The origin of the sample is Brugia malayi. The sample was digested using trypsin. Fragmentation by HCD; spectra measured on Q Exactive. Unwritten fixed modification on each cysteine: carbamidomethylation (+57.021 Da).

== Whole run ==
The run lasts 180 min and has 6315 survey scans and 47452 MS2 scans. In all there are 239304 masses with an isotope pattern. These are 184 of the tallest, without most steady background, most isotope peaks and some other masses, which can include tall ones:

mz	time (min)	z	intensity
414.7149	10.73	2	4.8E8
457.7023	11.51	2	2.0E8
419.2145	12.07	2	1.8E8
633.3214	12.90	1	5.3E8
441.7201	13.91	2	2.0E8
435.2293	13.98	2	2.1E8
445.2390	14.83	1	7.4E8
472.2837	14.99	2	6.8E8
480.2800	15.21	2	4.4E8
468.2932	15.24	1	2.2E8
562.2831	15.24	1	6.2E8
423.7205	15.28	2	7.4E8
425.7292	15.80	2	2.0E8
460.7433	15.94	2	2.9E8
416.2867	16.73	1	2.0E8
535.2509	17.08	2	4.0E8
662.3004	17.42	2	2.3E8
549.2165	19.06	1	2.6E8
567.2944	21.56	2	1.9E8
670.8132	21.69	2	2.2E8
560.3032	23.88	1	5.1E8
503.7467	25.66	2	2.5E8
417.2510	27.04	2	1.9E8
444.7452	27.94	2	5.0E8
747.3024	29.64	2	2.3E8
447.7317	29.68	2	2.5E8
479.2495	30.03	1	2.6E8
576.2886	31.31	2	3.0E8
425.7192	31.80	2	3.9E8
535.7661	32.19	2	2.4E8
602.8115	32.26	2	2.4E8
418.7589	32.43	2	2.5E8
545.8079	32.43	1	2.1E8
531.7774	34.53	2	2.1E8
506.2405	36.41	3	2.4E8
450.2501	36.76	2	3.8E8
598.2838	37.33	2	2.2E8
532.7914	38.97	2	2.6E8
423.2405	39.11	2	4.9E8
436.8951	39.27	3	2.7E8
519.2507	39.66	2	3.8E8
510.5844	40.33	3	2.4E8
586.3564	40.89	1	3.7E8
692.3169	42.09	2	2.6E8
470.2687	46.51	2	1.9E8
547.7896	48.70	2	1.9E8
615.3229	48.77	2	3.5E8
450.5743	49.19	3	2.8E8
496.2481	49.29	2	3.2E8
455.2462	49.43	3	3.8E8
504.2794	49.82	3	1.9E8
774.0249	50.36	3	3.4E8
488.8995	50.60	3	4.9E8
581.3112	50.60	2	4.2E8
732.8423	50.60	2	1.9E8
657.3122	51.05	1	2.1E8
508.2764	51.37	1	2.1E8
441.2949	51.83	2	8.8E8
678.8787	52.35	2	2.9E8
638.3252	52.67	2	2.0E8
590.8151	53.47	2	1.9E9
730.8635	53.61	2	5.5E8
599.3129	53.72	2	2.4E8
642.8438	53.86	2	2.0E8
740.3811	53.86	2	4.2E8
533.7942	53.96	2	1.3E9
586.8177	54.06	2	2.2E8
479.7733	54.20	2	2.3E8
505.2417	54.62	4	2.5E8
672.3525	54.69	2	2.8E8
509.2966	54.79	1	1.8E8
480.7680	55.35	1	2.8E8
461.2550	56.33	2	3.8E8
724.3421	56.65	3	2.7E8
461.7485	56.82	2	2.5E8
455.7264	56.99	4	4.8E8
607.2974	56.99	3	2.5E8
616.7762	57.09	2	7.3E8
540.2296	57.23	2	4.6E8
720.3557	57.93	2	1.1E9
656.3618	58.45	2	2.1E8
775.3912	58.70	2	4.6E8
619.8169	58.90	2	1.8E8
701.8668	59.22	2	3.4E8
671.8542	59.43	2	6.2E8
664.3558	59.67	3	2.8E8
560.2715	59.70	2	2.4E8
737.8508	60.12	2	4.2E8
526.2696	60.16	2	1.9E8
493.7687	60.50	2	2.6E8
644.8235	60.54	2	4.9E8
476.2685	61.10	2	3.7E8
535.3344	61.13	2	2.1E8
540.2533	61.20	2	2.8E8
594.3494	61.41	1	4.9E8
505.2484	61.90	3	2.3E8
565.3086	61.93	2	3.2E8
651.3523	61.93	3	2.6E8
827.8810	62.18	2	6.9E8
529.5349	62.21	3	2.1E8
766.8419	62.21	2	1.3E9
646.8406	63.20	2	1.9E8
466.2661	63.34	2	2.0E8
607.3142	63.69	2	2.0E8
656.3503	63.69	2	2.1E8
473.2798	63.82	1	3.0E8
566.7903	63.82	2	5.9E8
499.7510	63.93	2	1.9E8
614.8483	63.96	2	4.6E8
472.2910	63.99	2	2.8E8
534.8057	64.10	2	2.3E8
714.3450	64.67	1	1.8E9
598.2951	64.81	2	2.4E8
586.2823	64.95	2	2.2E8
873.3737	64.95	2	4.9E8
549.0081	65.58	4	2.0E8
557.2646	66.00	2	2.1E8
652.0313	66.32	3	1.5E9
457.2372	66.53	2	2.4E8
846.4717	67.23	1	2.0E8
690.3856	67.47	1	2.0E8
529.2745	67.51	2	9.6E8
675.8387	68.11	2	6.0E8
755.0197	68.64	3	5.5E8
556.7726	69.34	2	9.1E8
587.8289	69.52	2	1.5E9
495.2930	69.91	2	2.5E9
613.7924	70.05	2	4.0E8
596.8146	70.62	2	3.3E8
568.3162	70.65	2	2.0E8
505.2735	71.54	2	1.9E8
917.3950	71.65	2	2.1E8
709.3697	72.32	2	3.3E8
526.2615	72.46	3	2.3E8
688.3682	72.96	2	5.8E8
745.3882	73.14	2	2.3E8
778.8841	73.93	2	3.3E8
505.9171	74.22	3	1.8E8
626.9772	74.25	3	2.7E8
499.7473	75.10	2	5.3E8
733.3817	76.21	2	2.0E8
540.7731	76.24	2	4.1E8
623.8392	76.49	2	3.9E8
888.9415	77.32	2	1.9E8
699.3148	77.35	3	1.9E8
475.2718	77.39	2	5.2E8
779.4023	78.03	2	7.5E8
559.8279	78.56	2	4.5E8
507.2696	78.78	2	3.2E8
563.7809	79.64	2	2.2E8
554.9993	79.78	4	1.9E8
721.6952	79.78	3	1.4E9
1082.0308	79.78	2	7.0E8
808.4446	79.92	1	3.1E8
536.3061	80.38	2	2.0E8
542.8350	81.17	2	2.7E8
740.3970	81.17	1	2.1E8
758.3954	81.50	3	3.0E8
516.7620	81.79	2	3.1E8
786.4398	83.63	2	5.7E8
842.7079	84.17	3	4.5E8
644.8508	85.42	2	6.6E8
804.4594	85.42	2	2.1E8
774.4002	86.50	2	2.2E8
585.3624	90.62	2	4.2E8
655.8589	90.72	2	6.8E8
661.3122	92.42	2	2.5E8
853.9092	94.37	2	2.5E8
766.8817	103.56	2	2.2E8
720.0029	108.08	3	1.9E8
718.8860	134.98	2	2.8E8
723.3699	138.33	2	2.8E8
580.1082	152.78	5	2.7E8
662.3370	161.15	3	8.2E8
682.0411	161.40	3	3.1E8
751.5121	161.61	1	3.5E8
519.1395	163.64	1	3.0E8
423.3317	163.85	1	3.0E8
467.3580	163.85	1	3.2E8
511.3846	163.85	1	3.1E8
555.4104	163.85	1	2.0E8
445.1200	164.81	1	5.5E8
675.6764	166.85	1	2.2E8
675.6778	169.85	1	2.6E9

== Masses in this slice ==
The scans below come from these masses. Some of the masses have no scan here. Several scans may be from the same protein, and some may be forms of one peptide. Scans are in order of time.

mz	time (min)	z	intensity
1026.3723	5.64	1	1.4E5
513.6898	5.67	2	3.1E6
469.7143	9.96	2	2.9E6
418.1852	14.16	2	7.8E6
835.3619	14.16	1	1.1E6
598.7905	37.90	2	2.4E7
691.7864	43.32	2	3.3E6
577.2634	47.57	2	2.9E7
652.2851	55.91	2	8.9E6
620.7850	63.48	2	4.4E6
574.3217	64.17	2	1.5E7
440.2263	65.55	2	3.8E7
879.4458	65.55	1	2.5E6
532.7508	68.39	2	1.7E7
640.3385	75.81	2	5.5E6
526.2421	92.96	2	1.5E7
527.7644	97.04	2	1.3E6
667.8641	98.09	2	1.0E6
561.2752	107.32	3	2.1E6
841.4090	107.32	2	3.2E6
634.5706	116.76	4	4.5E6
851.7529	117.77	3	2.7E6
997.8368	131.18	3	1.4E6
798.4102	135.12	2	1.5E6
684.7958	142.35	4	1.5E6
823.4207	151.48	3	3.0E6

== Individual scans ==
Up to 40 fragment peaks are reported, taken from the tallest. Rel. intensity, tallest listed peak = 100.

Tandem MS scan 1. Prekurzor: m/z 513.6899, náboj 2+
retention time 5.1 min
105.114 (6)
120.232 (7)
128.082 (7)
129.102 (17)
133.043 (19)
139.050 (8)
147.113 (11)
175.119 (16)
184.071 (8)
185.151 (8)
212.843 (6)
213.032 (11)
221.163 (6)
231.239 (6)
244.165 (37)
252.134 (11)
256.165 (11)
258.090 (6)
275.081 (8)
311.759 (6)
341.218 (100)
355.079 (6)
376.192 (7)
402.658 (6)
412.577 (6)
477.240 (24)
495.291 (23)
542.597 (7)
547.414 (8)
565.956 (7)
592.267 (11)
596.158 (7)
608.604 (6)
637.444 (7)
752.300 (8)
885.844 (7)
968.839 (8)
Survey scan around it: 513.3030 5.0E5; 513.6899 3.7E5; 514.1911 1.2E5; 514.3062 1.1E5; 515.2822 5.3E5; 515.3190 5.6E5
Assignment: CNCDTSNR
Estimated confidence: very strong
Next best: none close
Ion assignments: 133.043 a1+ | 175.119 y1+ | 275.081 b2+ | 376.192 y3+ | 477.240 y4+ | 592.267 y5+ | 752.300 y6+

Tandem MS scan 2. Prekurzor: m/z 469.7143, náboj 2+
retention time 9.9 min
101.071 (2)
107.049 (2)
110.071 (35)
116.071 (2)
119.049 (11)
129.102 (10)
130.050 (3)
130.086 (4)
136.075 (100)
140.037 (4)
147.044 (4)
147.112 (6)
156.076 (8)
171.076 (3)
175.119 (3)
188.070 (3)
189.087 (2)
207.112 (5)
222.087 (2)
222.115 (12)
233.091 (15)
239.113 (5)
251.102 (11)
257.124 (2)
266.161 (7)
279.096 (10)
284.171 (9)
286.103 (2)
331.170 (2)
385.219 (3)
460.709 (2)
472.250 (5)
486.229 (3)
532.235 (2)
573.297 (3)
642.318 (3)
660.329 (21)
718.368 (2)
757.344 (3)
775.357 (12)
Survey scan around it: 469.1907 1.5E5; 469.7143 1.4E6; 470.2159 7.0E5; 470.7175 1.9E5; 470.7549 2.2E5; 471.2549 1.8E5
Assignment: YDSTSTHK
Estimated confidence: very strong
Next best: none close
Ion assignments: 110.071 Imm-H | 129.102 y1-H2O+ | 130.086 y1-NH3+ | 136.075 Imm-Y | 147.112 y1+ | 171.076 int ST-H2O | 189.087 int ST | 239.113 int TH | 251.102 a2+ | 266.161 y2-H2O+ | 279.096 b2+ | 284.171 y2+ | 385.219 y3+ | 460.709 parent-H2O++ | 472.250 y4+ | 573.297 y5+ | 642.318 y6-H2O+ | 660.329 y6+ | 757.344 y7-H2O+ | 775.357 y7+

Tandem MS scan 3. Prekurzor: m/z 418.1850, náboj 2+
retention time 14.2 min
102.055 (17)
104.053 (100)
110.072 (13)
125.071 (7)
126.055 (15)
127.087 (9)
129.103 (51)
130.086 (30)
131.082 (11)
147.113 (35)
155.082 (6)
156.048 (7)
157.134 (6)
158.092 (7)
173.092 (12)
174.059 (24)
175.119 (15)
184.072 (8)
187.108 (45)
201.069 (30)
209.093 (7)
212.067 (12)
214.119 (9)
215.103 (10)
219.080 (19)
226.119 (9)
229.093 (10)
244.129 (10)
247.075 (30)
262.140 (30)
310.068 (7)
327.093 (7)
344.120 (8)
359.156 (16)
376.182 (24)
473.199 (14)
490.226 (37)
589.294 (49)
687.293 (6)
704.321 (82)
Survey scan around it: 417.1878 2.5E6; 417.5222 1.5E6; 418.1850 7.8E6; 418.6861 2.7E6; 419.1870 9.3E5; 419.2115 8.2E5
Assignment: MDVNNDK
Estimated confidence: very strong
Next best: none close
Ion assignments: 104.053 Imm-M | 129.103 y1-H2O+ | 130.086 y1-NH3+ | 147.113 y1+ | 187.108 int DV-CO | 214.119 int VN | 215.103 int DV | 219.080 a2+ | 229.093 int NN | 244.129 y2-H2O+ | 247.075 b2+ | 262.140 y2+ | 344.120 int NND | 359.156 y3-NH3+ | 376.182 y3+ | 473.199 y4-NH3+ | 490.226 y4+ | 589.294 y5+ | 687.293 y6-NH3+ | 704.321 y6+

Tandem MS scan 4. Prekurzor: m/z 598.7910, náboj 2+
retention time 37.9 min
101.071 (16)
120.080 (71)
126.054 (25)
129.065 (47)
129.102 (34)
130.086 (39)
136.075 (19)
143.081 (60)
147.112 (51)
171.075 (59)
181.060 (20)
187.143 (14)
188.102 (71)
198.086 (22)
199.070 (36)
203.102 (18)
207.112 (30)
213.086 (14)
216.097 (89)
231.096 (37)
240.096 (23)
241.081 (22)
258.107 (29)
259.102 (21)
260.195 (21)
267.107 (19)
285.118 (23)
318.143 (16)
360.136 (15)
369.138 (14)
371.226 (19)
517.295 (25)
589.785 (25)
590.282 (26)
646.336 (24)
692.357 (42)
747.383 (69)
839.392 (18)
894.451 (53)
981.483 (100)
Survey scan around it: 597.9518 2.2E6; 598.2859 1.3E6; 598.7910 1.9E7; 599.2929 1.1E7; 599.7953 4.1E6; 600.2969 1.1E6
Assignment: NTSFTEEQIK
Estimated confidence: very strong
Next best: none close
Ion assignments: 101.071 Imm-Q | 120.080 Imm-F | 129.102 y1-H2O+ | 130.086 y1-NH3+ | 147.112 y1+ | 188.102 a2+ | 198.086 b2-H2O+ | 199.070 b2-NH3+ | 203.102 int TE-CO | 213.086 int TE-H2O | 216.097 b2+ | 231.096 int TE | 240.096 int EQ-H2O | 258.107 int EQ | 260.195 y2+ | 285.118 b3-H2O+ | 360.136 int TEE | 371.226 y3-NH3+ | 517.295 y4+ | 589.785 parent-H2O++ | 590.282 parent-NH3++ | 646.336 y5+ | 747.383 y6+ | 894.451 y7+ | 981.483 y8+

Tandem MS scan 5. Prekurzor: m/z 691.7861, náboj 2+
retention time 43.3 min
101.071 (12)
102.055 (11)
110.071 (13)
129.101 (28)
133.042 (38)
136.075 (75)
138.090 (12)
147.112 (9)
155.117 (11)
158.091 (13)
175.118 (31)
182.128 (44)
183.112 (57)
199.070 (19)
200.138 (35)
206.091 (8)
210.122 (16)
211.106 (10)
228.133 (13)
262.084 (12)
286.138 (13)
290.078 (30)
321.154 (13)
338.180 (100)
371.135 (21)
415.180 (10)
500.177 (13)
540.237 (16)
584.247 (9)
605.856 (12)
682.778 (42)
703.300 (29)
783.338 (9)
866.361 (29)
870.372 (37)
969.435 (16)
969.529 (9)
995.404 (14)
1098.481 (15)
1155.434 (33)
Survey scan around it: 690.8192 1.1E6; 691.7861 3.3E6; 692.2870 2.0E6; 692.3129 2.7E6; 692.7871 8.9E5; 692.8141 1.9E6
Assignment: QVCEYYSDYR
Estimated confidence: very strong
Next best: none close
Ion assignments: 101.071 a1+ | 102.055 Imm-E | 133.042 Imm-C(cam) | 136.075 Imm-Y | 158.091 y1-NH3+ | 175.118 y1+ | 200.138 a2+ | 210.122 b2-H2O+ | 211.106 b2-NH3+ | 228.133 b2+ | 262.084 int CE-CO | 290.078 int CE | 321.154 y2-NH3+ | 338.180 y2+ | 371.135 b3-NH3+ | 500.177 b4-NH3+ | 540.237 y4+ | 682.778 parent-H2O++ | 703.300 y5+ | 866.361 y6+ | 995.404 y7+ | 1155.434 y8+

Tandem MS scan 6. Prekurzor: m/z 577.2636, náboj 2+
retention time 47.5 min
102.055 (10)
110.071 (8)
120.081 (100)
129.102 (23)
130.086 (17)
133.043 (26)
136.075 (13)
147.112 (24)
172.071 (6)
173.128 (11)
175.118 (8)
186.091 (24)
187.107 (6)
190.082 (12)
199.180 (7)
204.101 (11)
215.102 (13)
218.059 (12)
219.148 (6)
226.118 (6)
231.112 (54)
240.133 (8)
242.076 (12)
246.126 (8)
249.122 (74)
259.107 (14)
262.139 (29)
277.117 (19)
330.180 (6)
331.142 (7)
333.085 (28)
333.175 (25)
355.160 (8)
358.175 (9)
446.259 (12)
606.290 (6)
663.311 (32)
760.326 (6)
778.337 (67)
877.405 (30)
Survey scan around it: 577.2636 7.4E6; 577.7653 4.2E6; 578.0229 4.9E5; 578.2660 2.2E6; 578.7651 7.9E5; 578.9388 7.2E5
Assignment: EFVDGCLADK
Estimated confidence: very strong
Next best: none close
Ion assignments: 102.055 a1+ | 120.081 Imm-F | 129.102 y1-H2O+ | 130.086 y1-NH3+ | 133.043 Imm-C(cam) | 147.112 y1+ | 187.107 int VD-CO | 215.102 int VD | 218.059 int GC | 249.122 a2+ | 259.107 b2-H2O+ | 262.139 y2+ | 277.117 b2+ | 331.142 int GCL | 333.085 int DGC | 333.175 y3+ | 358.175 b3-H2O+ | 446.259 y4+ | 606.290 y5+ | 663.311 y6+ | 760.326 y7-H2O+ | 778.337 y7+ | 877.405 y8+

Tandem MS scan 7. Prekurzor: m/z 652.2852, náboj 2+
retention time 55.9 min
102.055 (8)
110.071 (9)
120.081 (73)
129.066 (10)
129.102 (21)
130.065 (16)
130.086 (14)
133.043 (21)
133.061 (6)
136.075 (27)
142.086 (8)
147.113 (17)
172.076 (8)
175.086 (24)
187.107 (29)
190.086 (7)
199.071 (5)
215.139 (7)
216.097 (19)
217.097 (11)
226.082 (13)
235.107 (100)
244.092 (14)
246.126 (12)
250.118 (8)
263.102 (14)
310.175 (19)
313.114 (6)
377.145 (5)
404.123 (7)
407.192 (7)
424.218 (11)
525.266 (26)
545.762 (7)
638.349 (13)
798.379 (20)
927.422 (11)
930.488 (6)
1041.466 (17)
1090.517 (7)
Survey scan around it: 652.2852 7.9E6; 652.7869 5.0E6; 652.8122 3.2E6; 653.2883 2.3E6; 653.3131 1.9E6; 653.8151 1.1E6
Assignment: DFNECITNYK
Estimated confidence: very strong
Next best: none close
Ion assignments: 102.055 Imm-E | 120.081 Imm-F | 129.102 y1-H2O+ | 130.086 y1-NH3+ | 133.043 Imm-C(cam) | 136.075 Imm-Y | 147.113 y1+ | 215.139 int IT | 216.097 int TN | 226.082 int NE-H2O | 235.107 a2+ | 244.092 int NE | 263.102 b2+ | 310.175 y2+ | 377.145 b3+ | 404.123 int NEC | 407.192 y3-NH3+ | 424.218 y3+ | 525.266 y4+ | 638.349 y5+ | 798.379 y6+ | 927.422 y7+ | 1041.466 y8+

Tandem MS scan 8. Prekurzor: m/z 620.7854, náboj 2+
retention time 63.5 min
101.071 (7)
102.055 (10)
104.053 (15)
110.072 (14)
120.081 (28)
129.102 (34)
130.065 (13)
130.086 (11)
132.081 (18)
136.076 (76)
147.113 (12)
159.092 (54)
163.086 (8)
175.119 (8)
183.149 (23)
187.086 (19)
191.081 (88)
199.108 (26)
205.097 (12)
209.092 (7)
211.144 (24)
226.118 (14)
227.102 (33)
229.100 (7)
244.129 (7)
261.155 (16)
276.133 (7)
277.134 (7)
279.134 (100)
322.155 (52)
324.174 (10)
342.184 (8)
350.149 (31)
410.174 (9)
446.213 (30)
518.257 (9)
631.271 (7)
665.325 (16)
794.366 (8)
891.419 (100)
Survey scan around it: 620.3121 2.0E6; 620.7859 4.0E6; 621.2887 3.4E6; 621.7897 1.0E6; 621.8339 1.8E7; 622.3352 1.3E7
Assignment: YWPEFGAENK
Estimated confidence: very strong
Next best: none close
Ion assignments: 102.055 Imm-E | 120.081 Imm-F | 129.102 y1-H2O+ | 130.086 y1-NH3+ | 136.076 Imm-Y | 147.113 y1+ | 159.092 Imm-W | 199.108 int PE-CO | 205.097 int FG | 209.092 int PE-H2O | 227.102 int PE | 244.129 y2-NH3+ | 261.155 y2+ | 276.133 int FGA | 322.155 a2+ | 350.149 b2+ | 446.213 y8++ | 518.257 y5+ | 631.271 int PEFGAE | 665.325 y6+ | 794.366 y7+ | 891.419 y8+

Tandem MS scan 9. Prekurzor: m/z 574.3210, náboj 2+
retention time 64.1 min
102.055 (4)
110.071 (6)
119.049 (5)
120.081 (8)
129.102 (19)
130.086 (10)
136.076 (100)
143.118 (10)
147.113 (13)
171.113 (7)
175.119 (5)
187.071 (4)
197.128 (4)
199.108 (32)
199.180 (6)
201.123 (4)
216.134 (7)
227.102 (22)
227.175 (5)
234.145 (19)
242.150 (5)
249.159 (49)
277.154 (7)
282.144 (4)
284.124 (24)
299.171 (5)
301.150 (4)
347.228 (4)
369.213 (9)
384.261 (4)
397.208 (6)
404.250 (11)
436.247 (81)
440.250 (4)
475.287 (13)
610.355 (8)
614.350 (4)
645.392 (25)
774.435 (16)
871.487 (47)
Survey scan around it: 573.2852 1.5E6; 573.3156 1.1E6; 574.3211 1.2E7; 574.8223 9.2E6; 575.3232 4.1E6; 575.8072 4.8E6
Assignment: LYPEGLAGLSK
Estimated confidence: very strong
Next best: none close
Ion assignments: 102.055 Imm-E | 129.102 y1-H2O+ | 130.086 y1-NH3+ | 136.076 Imm-Y | 143.118 int GL-CO | 147.113 y1+ | 171.113 int GL | 187.071 int EG | 199.108 int PE-CO | 201.123 int LS | 216.134 y2-H2O+ | 227.102 int PE | 234.145 y2+ | 242.150 int GLA | 249.159 a2+ | 277.154 b2+ | 284.124 int PEG | 299.171 int GLAG | 347.228 y3+ | 397.208 int PEGL | 404.250 y4+ | 436.247 y9++ | 475.287 y5+ | 645.392 y7+ | 774.435 y8+ | 871.487 y9+

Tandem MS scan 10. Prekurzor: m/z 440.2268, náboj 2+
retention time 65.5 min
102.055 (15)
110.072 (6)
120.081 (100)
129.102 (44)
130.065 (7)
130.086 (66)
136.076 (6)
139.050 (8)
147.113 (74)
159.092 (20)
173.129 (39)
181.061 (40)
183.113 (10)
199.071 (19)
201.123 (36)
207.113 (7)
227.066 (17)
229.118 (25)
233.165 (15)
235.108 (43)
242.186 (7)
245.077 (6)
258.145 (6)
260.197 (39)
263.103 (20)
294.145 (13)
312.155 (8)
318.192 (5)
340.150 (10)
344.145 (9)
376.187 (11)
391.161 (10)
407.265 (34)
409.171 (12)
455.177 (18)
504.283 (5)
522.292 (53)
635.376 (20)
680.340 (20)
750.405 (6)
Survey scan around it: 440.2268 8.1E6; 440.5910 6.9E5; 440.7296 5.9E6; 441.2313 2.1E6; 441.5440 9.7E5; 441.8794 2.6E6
Assignment: EDLDFLK
Estimated confidence: very strong
Next best: none close
Ion assignments: 102.055 a1+ | 120.081 Imm-F | 129.102 y1-H2O+ | 130.086 y1-NH3+ | 147.113 y1+ | 201.123 int DL-CO | 227.066 b2-H2O+ | 229.118 int DL | 235.108 int DF-CO | 242.186 y2-H2O+ | 245.077 b2+ | 260.197 y2+ | 263.103 int DF | 318.192 y5++ | 340.150 b3-H2O+ | 344.145 int DLD | 376.187 int LDF | 407.265 y3+ | 455.177 b4-H2O+ | 504.283 y4-H2O+ | 522.292 y4+ | 635.376 y5+ | 750.405 y6+

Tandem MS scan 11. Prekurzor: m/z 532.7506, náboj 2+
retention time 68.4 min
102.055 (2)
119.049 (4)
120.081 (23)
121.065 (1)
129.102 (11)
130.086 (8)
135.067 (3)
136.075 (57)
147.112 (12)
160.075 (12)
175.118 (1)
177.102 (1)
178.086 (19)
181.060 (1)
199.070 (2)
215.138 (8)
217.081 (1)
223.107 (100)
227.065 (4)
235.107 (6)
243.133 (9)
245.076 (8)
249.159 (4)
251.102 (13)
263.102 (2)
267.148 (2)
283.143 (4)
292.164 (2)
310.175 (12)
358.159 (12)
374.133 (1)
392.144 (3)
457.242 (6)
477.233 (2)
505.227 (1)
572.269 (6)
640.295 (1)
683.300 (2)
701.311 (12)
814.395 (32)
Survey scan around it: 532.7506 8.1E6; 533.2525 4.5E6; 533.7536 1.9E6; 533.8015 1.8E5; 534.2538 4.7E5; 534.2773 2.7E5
Assignment: SYLEDFYK
Estimated confidence: very strong
Next best: none close
Ion assignments: 102.055 Imm-E | 120.081 Imm-F | 129.102 y1-H2O+ | 130.086 y1-NH3+ | 136.075 Imm-Y | 147.112 y1+ | 215.138 int LE-CO | 217.081 int ED-CO | 223.107 a2+ | 227.065 int ED-H2O | 235.107 int DF-CO | 243.133 int LE | 245.076 int ED | 251.102 b2+ | 263.102 int DF | 292.164 y2-H2O+ | 310.175 y2+ | 358.159 int LED | 374.133 int EDF-H2O | 392.144 int EDF | 457.242 y3+ | 505.227 int LEDF | 572.269 y4+ | 683.300 y5-H2O+ | 701.311 y5+ | 814.395 y6+

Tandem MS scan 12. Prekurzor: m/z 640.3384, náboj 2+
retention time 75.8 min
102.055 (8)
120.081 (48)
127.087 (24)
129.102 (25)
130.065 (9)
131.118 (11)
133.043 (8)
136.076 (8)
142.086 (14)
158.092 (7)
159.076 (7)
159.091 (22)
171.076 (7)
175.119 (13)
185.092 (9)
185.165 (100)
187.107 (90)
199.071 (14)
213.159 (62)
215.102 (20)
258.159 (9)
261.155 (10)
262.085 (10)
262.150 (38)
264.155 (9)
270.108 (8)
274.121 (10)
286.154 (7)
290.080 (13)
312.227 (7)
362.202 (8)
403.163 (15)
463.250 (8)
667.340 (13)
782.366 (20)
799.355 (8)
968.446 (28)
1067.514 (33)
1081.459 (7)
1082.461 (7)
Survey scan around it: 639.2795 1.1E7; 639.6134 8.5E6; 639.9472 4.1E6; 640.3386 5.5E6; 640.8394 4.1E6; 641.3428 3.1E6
Assignment: VIVWDGFTTNK
Estimated confidence: very strong
Next best: none close
Ion assignments: 120.081 Imm-F | 129.102 y1-H2O+ | 159.091 Imm-W | 185.165 a2+ | 213.159 b2+ | 258.159 int VW-CO | 261.155 y2+ | 286.154 int VW | 312.227 b3+ | 362.202 y3+ | 463.250 y4+ | 667.340 y6+ | 782.366 y7+ | 968.446 y8+ | 1067.514 y9+

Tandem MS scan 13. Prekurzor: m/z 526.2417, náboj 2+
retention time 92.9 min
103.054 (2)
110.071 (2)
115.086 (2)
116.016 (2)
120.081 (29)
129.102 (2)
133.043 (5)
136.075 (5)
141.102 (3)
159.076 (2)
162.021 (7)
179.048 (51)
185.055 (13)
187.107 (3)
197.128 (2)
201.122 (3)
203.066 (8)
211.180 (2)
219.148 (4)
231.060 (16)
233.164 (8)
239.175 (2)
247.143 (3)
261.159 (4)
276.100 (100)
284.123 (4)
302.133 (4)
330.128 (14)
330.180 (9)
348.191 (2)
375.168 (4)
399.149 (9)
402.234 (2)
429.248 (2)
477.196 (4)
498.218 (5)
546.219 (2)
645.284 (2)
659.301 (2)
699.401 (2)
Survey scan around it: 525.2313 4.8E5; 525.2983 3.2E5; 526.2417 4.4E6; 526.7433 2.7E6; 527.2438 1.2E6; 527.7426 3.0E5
Assignment: unknown

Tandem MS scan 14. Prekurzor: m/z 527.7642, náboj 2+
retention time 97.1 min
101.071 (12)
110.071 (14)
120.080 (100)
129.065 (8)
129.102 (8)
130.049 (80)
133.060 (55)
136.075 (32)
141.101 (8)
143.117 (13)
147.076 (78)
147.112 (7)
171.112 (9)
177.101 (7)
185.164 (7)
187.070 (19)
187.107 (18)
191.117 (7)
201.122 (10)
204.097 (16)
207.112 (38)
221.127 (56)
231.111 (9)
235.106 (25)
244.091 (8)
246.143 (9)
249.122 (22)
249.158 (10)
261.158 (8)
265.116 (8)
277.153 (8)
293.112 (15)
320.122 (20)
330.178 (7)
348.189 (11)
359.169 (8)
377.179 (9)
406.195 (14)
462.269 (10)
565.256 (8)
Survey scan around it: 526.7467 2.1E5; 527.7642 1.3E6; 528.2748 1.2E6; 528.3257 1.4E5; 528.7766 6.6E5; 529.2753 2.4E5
Assignment: TFAGIFGDVQ
Estimated confidence: strong
Next best: none close
Ion assignments: 101.071 Imm-Q | 120.080 Imm-F | 129.065 y1-H2O+ | 130.049 y1-NH3+ | 143.117 int GI-CO | 147.076 y1+ | 171.112 int GI | 221.127 a2+ | 231.111 b2-H2O+ | 246.143 y2+ | 249.122 b2+ | 261.158 int IF | 320.122 int FGD | 359.169 b4-H2O+ | 377.179 b4+ | 565.256 y5+

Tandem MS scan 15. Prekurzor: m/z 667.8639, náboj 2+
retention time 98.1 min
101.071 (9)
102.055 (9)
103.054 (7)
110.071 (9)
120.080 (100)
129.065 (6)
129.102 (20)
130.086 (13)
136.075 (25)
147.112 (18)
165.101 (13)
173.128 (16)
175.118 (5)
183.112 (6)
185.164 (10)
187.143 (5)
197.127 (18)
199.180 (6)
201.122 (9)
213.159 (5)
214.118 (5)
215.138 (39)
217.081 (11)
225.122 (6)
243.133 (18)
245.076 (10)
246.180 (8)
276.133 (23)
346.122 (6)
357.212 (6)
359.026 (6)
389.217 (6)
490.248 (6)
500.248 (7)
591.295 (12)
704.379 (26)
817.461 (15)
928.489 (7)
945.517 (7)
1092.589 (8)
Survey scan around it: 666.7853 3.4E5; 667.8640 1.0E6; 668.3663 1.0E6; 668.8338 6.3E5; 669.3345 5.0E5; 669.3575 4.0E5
Assignment: ELFQILTN[Deamidated]EVK
Estimated confidence: very strong
Next best: none close
Ion assignments: 101.071 Imm-Q | 102.055 a1+ | 120.080 Imm-F | 129.102 y1-H2O+ | 130.086 y1-NH3+ | 147.112 y1+ | 215.138 a2+ | 217.081 int TN[Deamidated] | 225.122 b2-H2O+ | 243.133 b2+ | 245.076 int N[Deamidated]E | 246.180 y2+ | 276.133 int FQ | 346.122 int TN[Deamidated]E | 357.212 y3-H2O+ | 389.217 int LFQ | 490.248 y4+ | 500.248 b4-H2O+ | 591.295 y5+ | 704.379 y6+ | 817.461 y7+ | 928.489 y8-NH3+ | 945.517 y8+ | 1092.589 y9+

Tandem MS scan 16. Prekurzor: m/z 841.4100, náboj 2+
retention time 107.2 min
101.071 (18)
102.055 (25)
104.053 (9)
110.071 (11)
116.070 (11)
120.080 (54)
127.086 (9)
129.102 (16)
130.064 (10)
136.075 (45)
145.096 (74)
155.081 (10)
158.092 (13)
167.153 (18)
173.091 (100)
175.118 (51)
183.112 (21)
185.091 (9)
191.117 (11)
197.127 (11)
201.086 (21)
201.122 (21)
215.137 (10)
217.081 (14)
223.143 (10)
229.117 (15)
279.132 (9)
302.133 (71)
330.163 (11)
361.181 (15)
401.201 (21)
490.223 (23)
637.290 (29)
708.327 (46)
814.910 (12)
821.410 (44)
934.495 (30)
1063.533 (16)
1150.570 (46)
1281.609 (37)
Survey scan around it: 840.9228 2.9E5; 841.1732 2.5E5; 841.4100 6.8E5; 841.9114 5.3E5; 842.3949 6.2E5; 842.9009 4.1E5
Assignment: TAEVMSEILAFEADR
Estimated confidence: very strong
Next best: none close
Ion assignments: 102.055 Imm-E | 104.053 Imm-M | 120.080 Imm-F | 145.096 a2+ | 155.081 b2-H2O+ | 158.092 y1-NH3+ | 173.091 b2+ | 175.118 y1+ | 201.086 int AE | 201.122 int EV-CO | 217.081 int SE | 229.117 int EV | 302.133 b3+ | 330.163 int SEI | 361.181 y3+ | 401.201 b4+ | 490.223 y4+ | 637.290 y5+ | 708.327 y6+ | 821.410 y7+ | 934.495 y8+ | 1063.533 y9+ | 1150.570 y10+ | 1281.609 y11+

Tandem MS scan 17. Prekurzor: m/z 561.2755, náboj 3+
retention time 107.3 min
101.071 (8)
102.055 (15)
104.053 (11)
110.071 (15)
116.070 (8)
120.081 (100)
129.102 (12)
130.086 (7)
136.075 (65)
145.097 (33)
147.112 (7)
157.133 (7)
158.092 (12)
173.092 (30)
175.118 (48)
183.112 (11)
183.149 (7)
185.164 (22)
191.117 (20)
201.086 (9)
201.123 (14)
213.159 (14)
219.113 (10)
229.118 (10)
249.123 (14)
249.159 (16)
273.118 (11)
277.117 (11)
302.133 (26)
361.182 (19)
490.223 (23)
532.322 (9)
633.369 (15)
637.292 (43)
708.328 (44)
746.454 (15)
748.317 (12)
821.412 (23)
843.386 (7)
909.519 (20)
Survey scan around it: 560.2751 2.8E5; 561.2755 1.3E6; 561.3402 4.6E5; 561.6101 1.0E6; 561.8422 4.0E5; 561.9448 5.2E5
Same neutral mass as scan 16, at another charge and at about the same time. The peaks in common include that scan's b2+, b3+, y1+, y3+, y4+, y5+, y6+ and y7+.
Assignment: TAEVMSEILAFEADR
Estimated confidence: very strong
Next best: none close
Ion assignments: 102.055 Imm-E | 104.053 Imm-M | 120.081 Imm-F | 145.097 a2+ | 158.092 y1-NH3+ | 173.092 b2+ | 175.118 y1+ | 191.117 int AF-CO | 201.086 int AE | 201.123 int EV-CO | 219.113 int AF | 229.118 int EV | 249.123 int FE-CO | 273.118 y2-NH3+ | 277.117 int FE | 302.133 b3+ | 361.182 y3+ | 490.223 y4+ | 637.292 y5+ | 708.328 y6+ | 748.317 b7+ | 821.412 y7+ | 843.386 b8-H2O+

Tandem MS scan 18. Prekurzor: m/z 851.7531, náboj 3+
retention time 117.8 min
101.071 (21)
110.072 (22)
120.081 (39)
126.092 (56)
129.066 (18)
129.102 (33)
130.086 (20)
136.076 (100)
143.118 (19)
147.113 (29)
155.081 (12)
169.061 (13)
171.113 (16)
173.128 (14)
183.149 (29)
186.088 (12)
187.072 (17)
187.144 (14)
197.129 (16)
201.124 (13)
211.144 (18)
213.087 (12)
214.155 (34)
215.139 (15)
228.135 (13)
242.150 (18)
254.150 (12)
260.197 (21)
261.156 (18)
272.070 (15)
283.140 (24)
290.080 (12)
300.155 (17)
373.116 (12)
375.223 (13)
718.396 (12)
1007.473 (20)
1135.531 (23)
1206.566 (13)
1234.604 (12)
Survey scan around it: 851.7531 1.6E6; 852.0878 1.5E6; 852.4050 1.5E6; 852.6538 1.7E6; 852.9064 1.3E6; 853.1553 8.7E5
Assignment: EGILTQTDYANLVQCETLEDLK
Estimated confidence: strong
Next best: none close
Ion assignments: 101.071 Imm-Q | 129.102 y1-H2O+ | 130.086 y1-NH3+ | 136.076 Imm-Y | 147.113 y1+ | 169.061 b2-H2O+ | 187.072 b2+ | 260.197 y2+ | 300.155 b3+ | 375.223 y3+ | 718.396 y6+ | 1007.473 y8+ | 1135.531 y9+ | 1206.566 b11+ | 1234.604 y10+

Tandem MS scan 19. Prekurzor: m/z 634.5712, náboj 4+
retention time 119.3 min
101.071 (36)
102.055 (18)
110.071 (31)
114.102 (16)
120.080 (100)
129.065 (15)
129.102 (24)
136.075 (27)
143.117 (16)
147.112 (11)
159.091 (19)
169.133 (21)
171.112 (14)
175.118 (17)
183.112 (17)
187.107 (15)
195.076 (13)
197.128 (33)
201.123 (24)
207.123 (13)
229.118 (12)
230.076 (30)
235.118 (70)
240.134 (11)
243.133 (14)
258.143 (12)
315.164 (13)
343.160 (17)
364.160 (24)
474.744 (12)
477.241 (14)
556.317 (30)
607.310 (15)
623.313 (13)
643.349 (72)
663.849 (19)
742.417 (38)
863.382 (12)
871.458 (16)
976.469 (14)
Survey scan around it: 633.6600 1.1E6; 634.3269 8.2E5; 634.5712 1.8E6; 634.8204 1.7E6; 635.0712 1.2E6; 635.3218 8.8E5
Assignment: unknown

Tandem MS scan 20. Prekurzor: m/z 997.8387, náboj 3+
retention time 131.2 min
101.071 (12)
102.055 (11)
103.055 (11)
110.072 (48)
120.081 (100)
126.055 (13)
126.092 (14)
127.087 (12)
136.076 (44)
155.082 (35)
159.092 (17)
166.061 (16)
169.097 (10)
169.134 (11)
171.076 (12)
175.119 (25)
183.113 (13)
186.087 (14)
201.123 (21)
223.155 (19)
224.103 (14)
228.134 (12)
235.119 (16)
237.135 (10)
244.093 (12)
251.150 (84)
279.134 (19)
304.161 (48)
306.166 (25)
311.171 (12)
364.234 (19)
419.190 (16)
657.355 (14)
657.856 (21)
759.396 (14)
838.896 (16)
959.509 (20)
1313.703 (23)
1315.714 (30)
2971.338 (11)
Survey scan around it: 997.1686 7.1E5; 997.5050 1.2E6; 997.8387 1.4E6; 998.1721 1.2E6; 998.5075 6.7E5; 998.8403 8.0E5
Assignment: LHIQSTDYGSFLANEPGSITVQVIDER picked at isotope +2
Estimated confidence: strong
Next best: none close
Ion assignments: 101.071 Imm-Q | 102.055 Imm-E | 110.072 Imm-H | 120.081 Imm-F | 127.087 int PG-CO | 136.076 Imm-Y | 155.082 int PG | 175.119 y1+ | 183.113 int SI-H2O | 186.087 int AN | 201.123 int SI | 223.155 a2+ | 228.134 int VQ | 244.093 int NE | 251.150 b2+ | 304.161 y2+ | 364.234 b3+ | 419.190 y3+ | 657.355 y12++ | 657.856 y12++ iso1 | 759.396 y6+ | 838.896 b15++ | 959.509 y8+ | 1313.703 y12+

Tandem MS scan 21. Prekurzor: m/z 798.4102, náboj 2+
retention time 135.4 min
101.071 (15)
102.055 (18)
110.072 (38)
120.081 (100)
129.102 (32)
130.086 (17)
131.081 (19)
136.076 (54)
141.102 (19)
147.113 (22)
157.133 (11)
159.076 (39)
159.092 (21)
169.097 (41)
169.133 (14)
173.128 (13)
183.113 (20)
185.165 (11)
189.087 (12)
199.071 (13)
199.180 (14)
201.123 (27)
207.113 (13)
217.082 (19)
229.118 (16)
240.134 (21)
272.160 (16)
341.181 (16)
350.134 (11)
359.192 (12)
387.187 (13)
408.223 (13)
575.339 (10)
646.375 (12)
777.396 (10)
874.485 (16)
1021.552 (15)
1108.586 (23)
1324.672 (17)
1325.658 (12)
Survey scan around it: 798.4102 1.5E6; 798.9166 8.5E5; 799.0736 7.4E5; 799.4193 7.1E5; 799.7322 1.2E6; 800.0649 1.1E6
Assignment: SALSESFDLASDIIK
Estimated confidence: very strong
Next best: none close
Ion assignments: 102.055 Imm-E | 120.081 Imm-F | 129.102 y1-H2O+ | 130.086 y1-NH3+ | 131.081 a2+ | 147.113 y1+ | 159.076 b2+ | 272.160 b3+ | 341.181 b4-H2O+ | 350.134 int SFD | 359.192 b4+ | 387.187 int DLAS | 575.339 y5+ | 646.375 y6+ | 874.485 y8+ | 1021.552 y9+ | 1108.586 y10+ | 1324.672 y12+

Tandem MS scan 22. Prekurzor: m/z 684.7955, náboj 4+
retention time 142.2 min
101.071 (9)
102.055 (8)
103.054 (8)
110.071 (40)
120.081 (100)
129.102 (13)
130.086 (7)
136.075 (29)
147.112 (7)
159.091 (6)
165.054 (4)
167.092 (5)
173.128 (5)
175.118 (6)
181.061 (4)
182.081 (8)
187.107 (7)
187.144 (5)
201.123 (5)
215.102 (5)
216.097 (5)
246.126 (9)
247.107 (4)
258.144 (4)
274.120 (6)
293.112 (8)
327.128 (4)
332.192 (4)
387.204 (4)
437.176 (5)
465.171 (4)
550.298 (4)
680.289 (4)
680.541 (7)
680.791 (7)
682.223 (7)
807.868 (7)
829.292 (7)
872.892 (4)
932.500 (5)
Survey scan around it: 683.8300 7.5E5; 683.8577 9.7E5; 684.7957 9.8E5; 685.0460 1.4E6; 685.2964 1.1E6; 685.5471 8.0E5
Assignment: QDTHCGFFESQYFHCLEAFGQK
Estimated confidence: weak
Next best: none close
Ion assignments: 101.071 a1+ | 102.055 Imm-E | 110.071 Imm-H | 120.081 Imm-F | 129.102 y1-H2O+ | 130.086 y1-NH3+ | 136.075 Imm-Y | 147.112 y1+ | 216.097 a2+ | 246.126 int CL-CO | 258.144 y2-NH3+ | 274.120 int CL | 327.128 b3-H2O+ | 332.192 y3+ | 465.171 b4-NH3+ | 550.298 y5+ | 680.289 parent-H2O++++ | 680.541 parent-NH3++++ | 680.791 parent-NH3++++ iso1 | 682.223 b6-NH3+ | 807.868 y13++ | 829.292 b7-NH3+

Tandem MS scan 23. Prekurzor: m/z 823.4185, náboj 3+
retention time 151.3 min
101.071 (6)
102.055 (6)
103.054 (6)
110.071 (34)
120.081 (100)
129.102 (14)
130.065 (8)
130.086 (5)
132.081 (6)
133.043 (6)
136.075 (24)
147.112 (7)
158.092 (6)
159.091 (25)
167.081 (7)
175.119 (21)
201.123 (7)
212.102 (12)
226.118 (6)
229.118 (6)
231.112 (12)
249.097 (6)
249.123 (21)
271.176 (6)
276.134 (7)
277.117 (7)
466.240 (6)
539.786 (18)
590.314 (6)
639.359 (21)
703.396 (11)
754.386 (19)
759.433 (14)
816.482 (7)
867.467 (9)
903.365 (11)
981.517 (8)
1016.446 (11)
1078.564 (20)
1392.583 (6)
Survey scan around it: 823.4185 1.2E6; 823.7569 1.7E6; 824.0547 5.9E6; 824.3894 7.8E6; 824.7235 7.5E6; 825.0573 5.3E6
Assignment: EFVDGCLADKELFQILTNEVK
Estimated confidence: strong
Next best: none close
Ion assignments: 101.071 Imm-Q | 102.055 a1+ | 120.081 Imm-F | 129.102 y1-H2O+ | 130.086 y1-NH3+ | 133.043 Imm-C(cam) | 147.112 y1+ | 249.123 a2+ | 277.117 b2+ | 590.314 y5+ | 703.396 y6+ | 816.482 y7+

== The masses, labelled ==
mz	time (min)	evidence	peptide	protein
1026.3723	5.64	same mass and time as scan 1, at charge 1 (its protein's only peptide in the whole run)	CNCDTSNR	Bma-col-182 (rests on one peptide)
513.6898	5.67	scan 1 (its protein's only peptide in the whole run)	CNCDTSNR	Bma-col-182 (rests on one peptide)
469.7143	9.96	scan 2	YDSTSTHK	Bm2332 (A0A0H5S4W3)
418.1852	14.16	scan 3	MDVNNDK	bma-ncs-2
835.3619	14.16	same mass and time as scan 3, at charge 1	MDVNNDK	bma-ncs-2
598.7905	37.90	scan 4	NTSFTEEQIK	bma-ncs-2
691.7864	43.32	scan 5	QVCEYYSDYR	Bma-vha-16
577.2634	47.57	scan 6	EFVDGCLADK	bma-ncs-2
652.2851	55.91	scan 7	DFNECITNYK	Bma-nduf-5
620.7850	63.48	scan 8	YWPEFGAENK	Beta-lactamase domain-containing protein (A0A4E9F445)
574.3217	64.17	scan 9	LYPEGLAGLSK	Bma-vha-16
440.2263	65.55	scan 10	EDLDFLK	bma-ncs-2
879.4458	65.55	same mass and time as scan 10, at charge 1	EDLDFLK	bma-ncs-2
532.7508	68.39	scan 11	SYLEDFYK	Bma-vha-16
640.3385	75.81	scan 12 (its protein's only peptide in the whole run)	VIVWDGFTTNK	bma-gpb-2 (rests on one peptide)
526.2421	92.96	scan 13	unknown	-
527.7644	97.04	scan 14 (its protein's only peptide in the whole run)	TFAGIFGDVQ	bma-snn-1 (rests on one peptide)
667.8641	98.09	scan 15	ELFQILTN[Deamidated]EVK	bma-ncs-2
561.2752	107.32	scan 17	TAEVMSEILAFEADR	Bma-vha-16
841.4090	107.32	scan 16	TAEVMSEILAFEADR	Bma-vha-16
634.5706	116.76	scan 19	unknown	-
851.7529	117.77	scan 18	EGILTQTDYANLVQCETLEDLK	Bma-vha-16
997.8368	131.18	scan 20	LHIQSTDYGSFLANEPGSITVQVIDER picked at isotope +2	Bma-vha-16
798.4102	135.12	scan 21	SALSESFDLASDIIK	Beta-lactamase domain-containing protein (A0A4E9F445)
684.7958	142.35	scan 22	QDTHCGFFESQYFHCLEAFGQK (uncertain)	Bma-nduf-5, if the peptide is right
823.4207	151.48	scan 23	EFVDGCLADKELFQILTNEVK	bma-ncs-2

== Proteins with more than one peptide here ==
- Scans 3, 4, 6, 10, 15 and 23: 6 peptides of BMA-NCS-2, isoform a (bma-ncs-2, A0A0K0J9L6). These scans cover residues 13-19, 21-30, 157-163 and 169-189 of its 190 residues.
- Scans 5, 9, 11, 16, 17, 18 and 20: 6 peptides of V-type proton ATPase subunit (Bma-vha-16, A0A1I9G668). These scans cover residues 51-99, 214-221, 230-244, 273-283 and 292-301 of its 377 residues.
- Scans 8 and 21: 2 peptides of Beta-lactamase domain-containing protein (Bm18095, A0A4E9F445). These scans cover residues 66-75 and 346-360 of its 366 residues.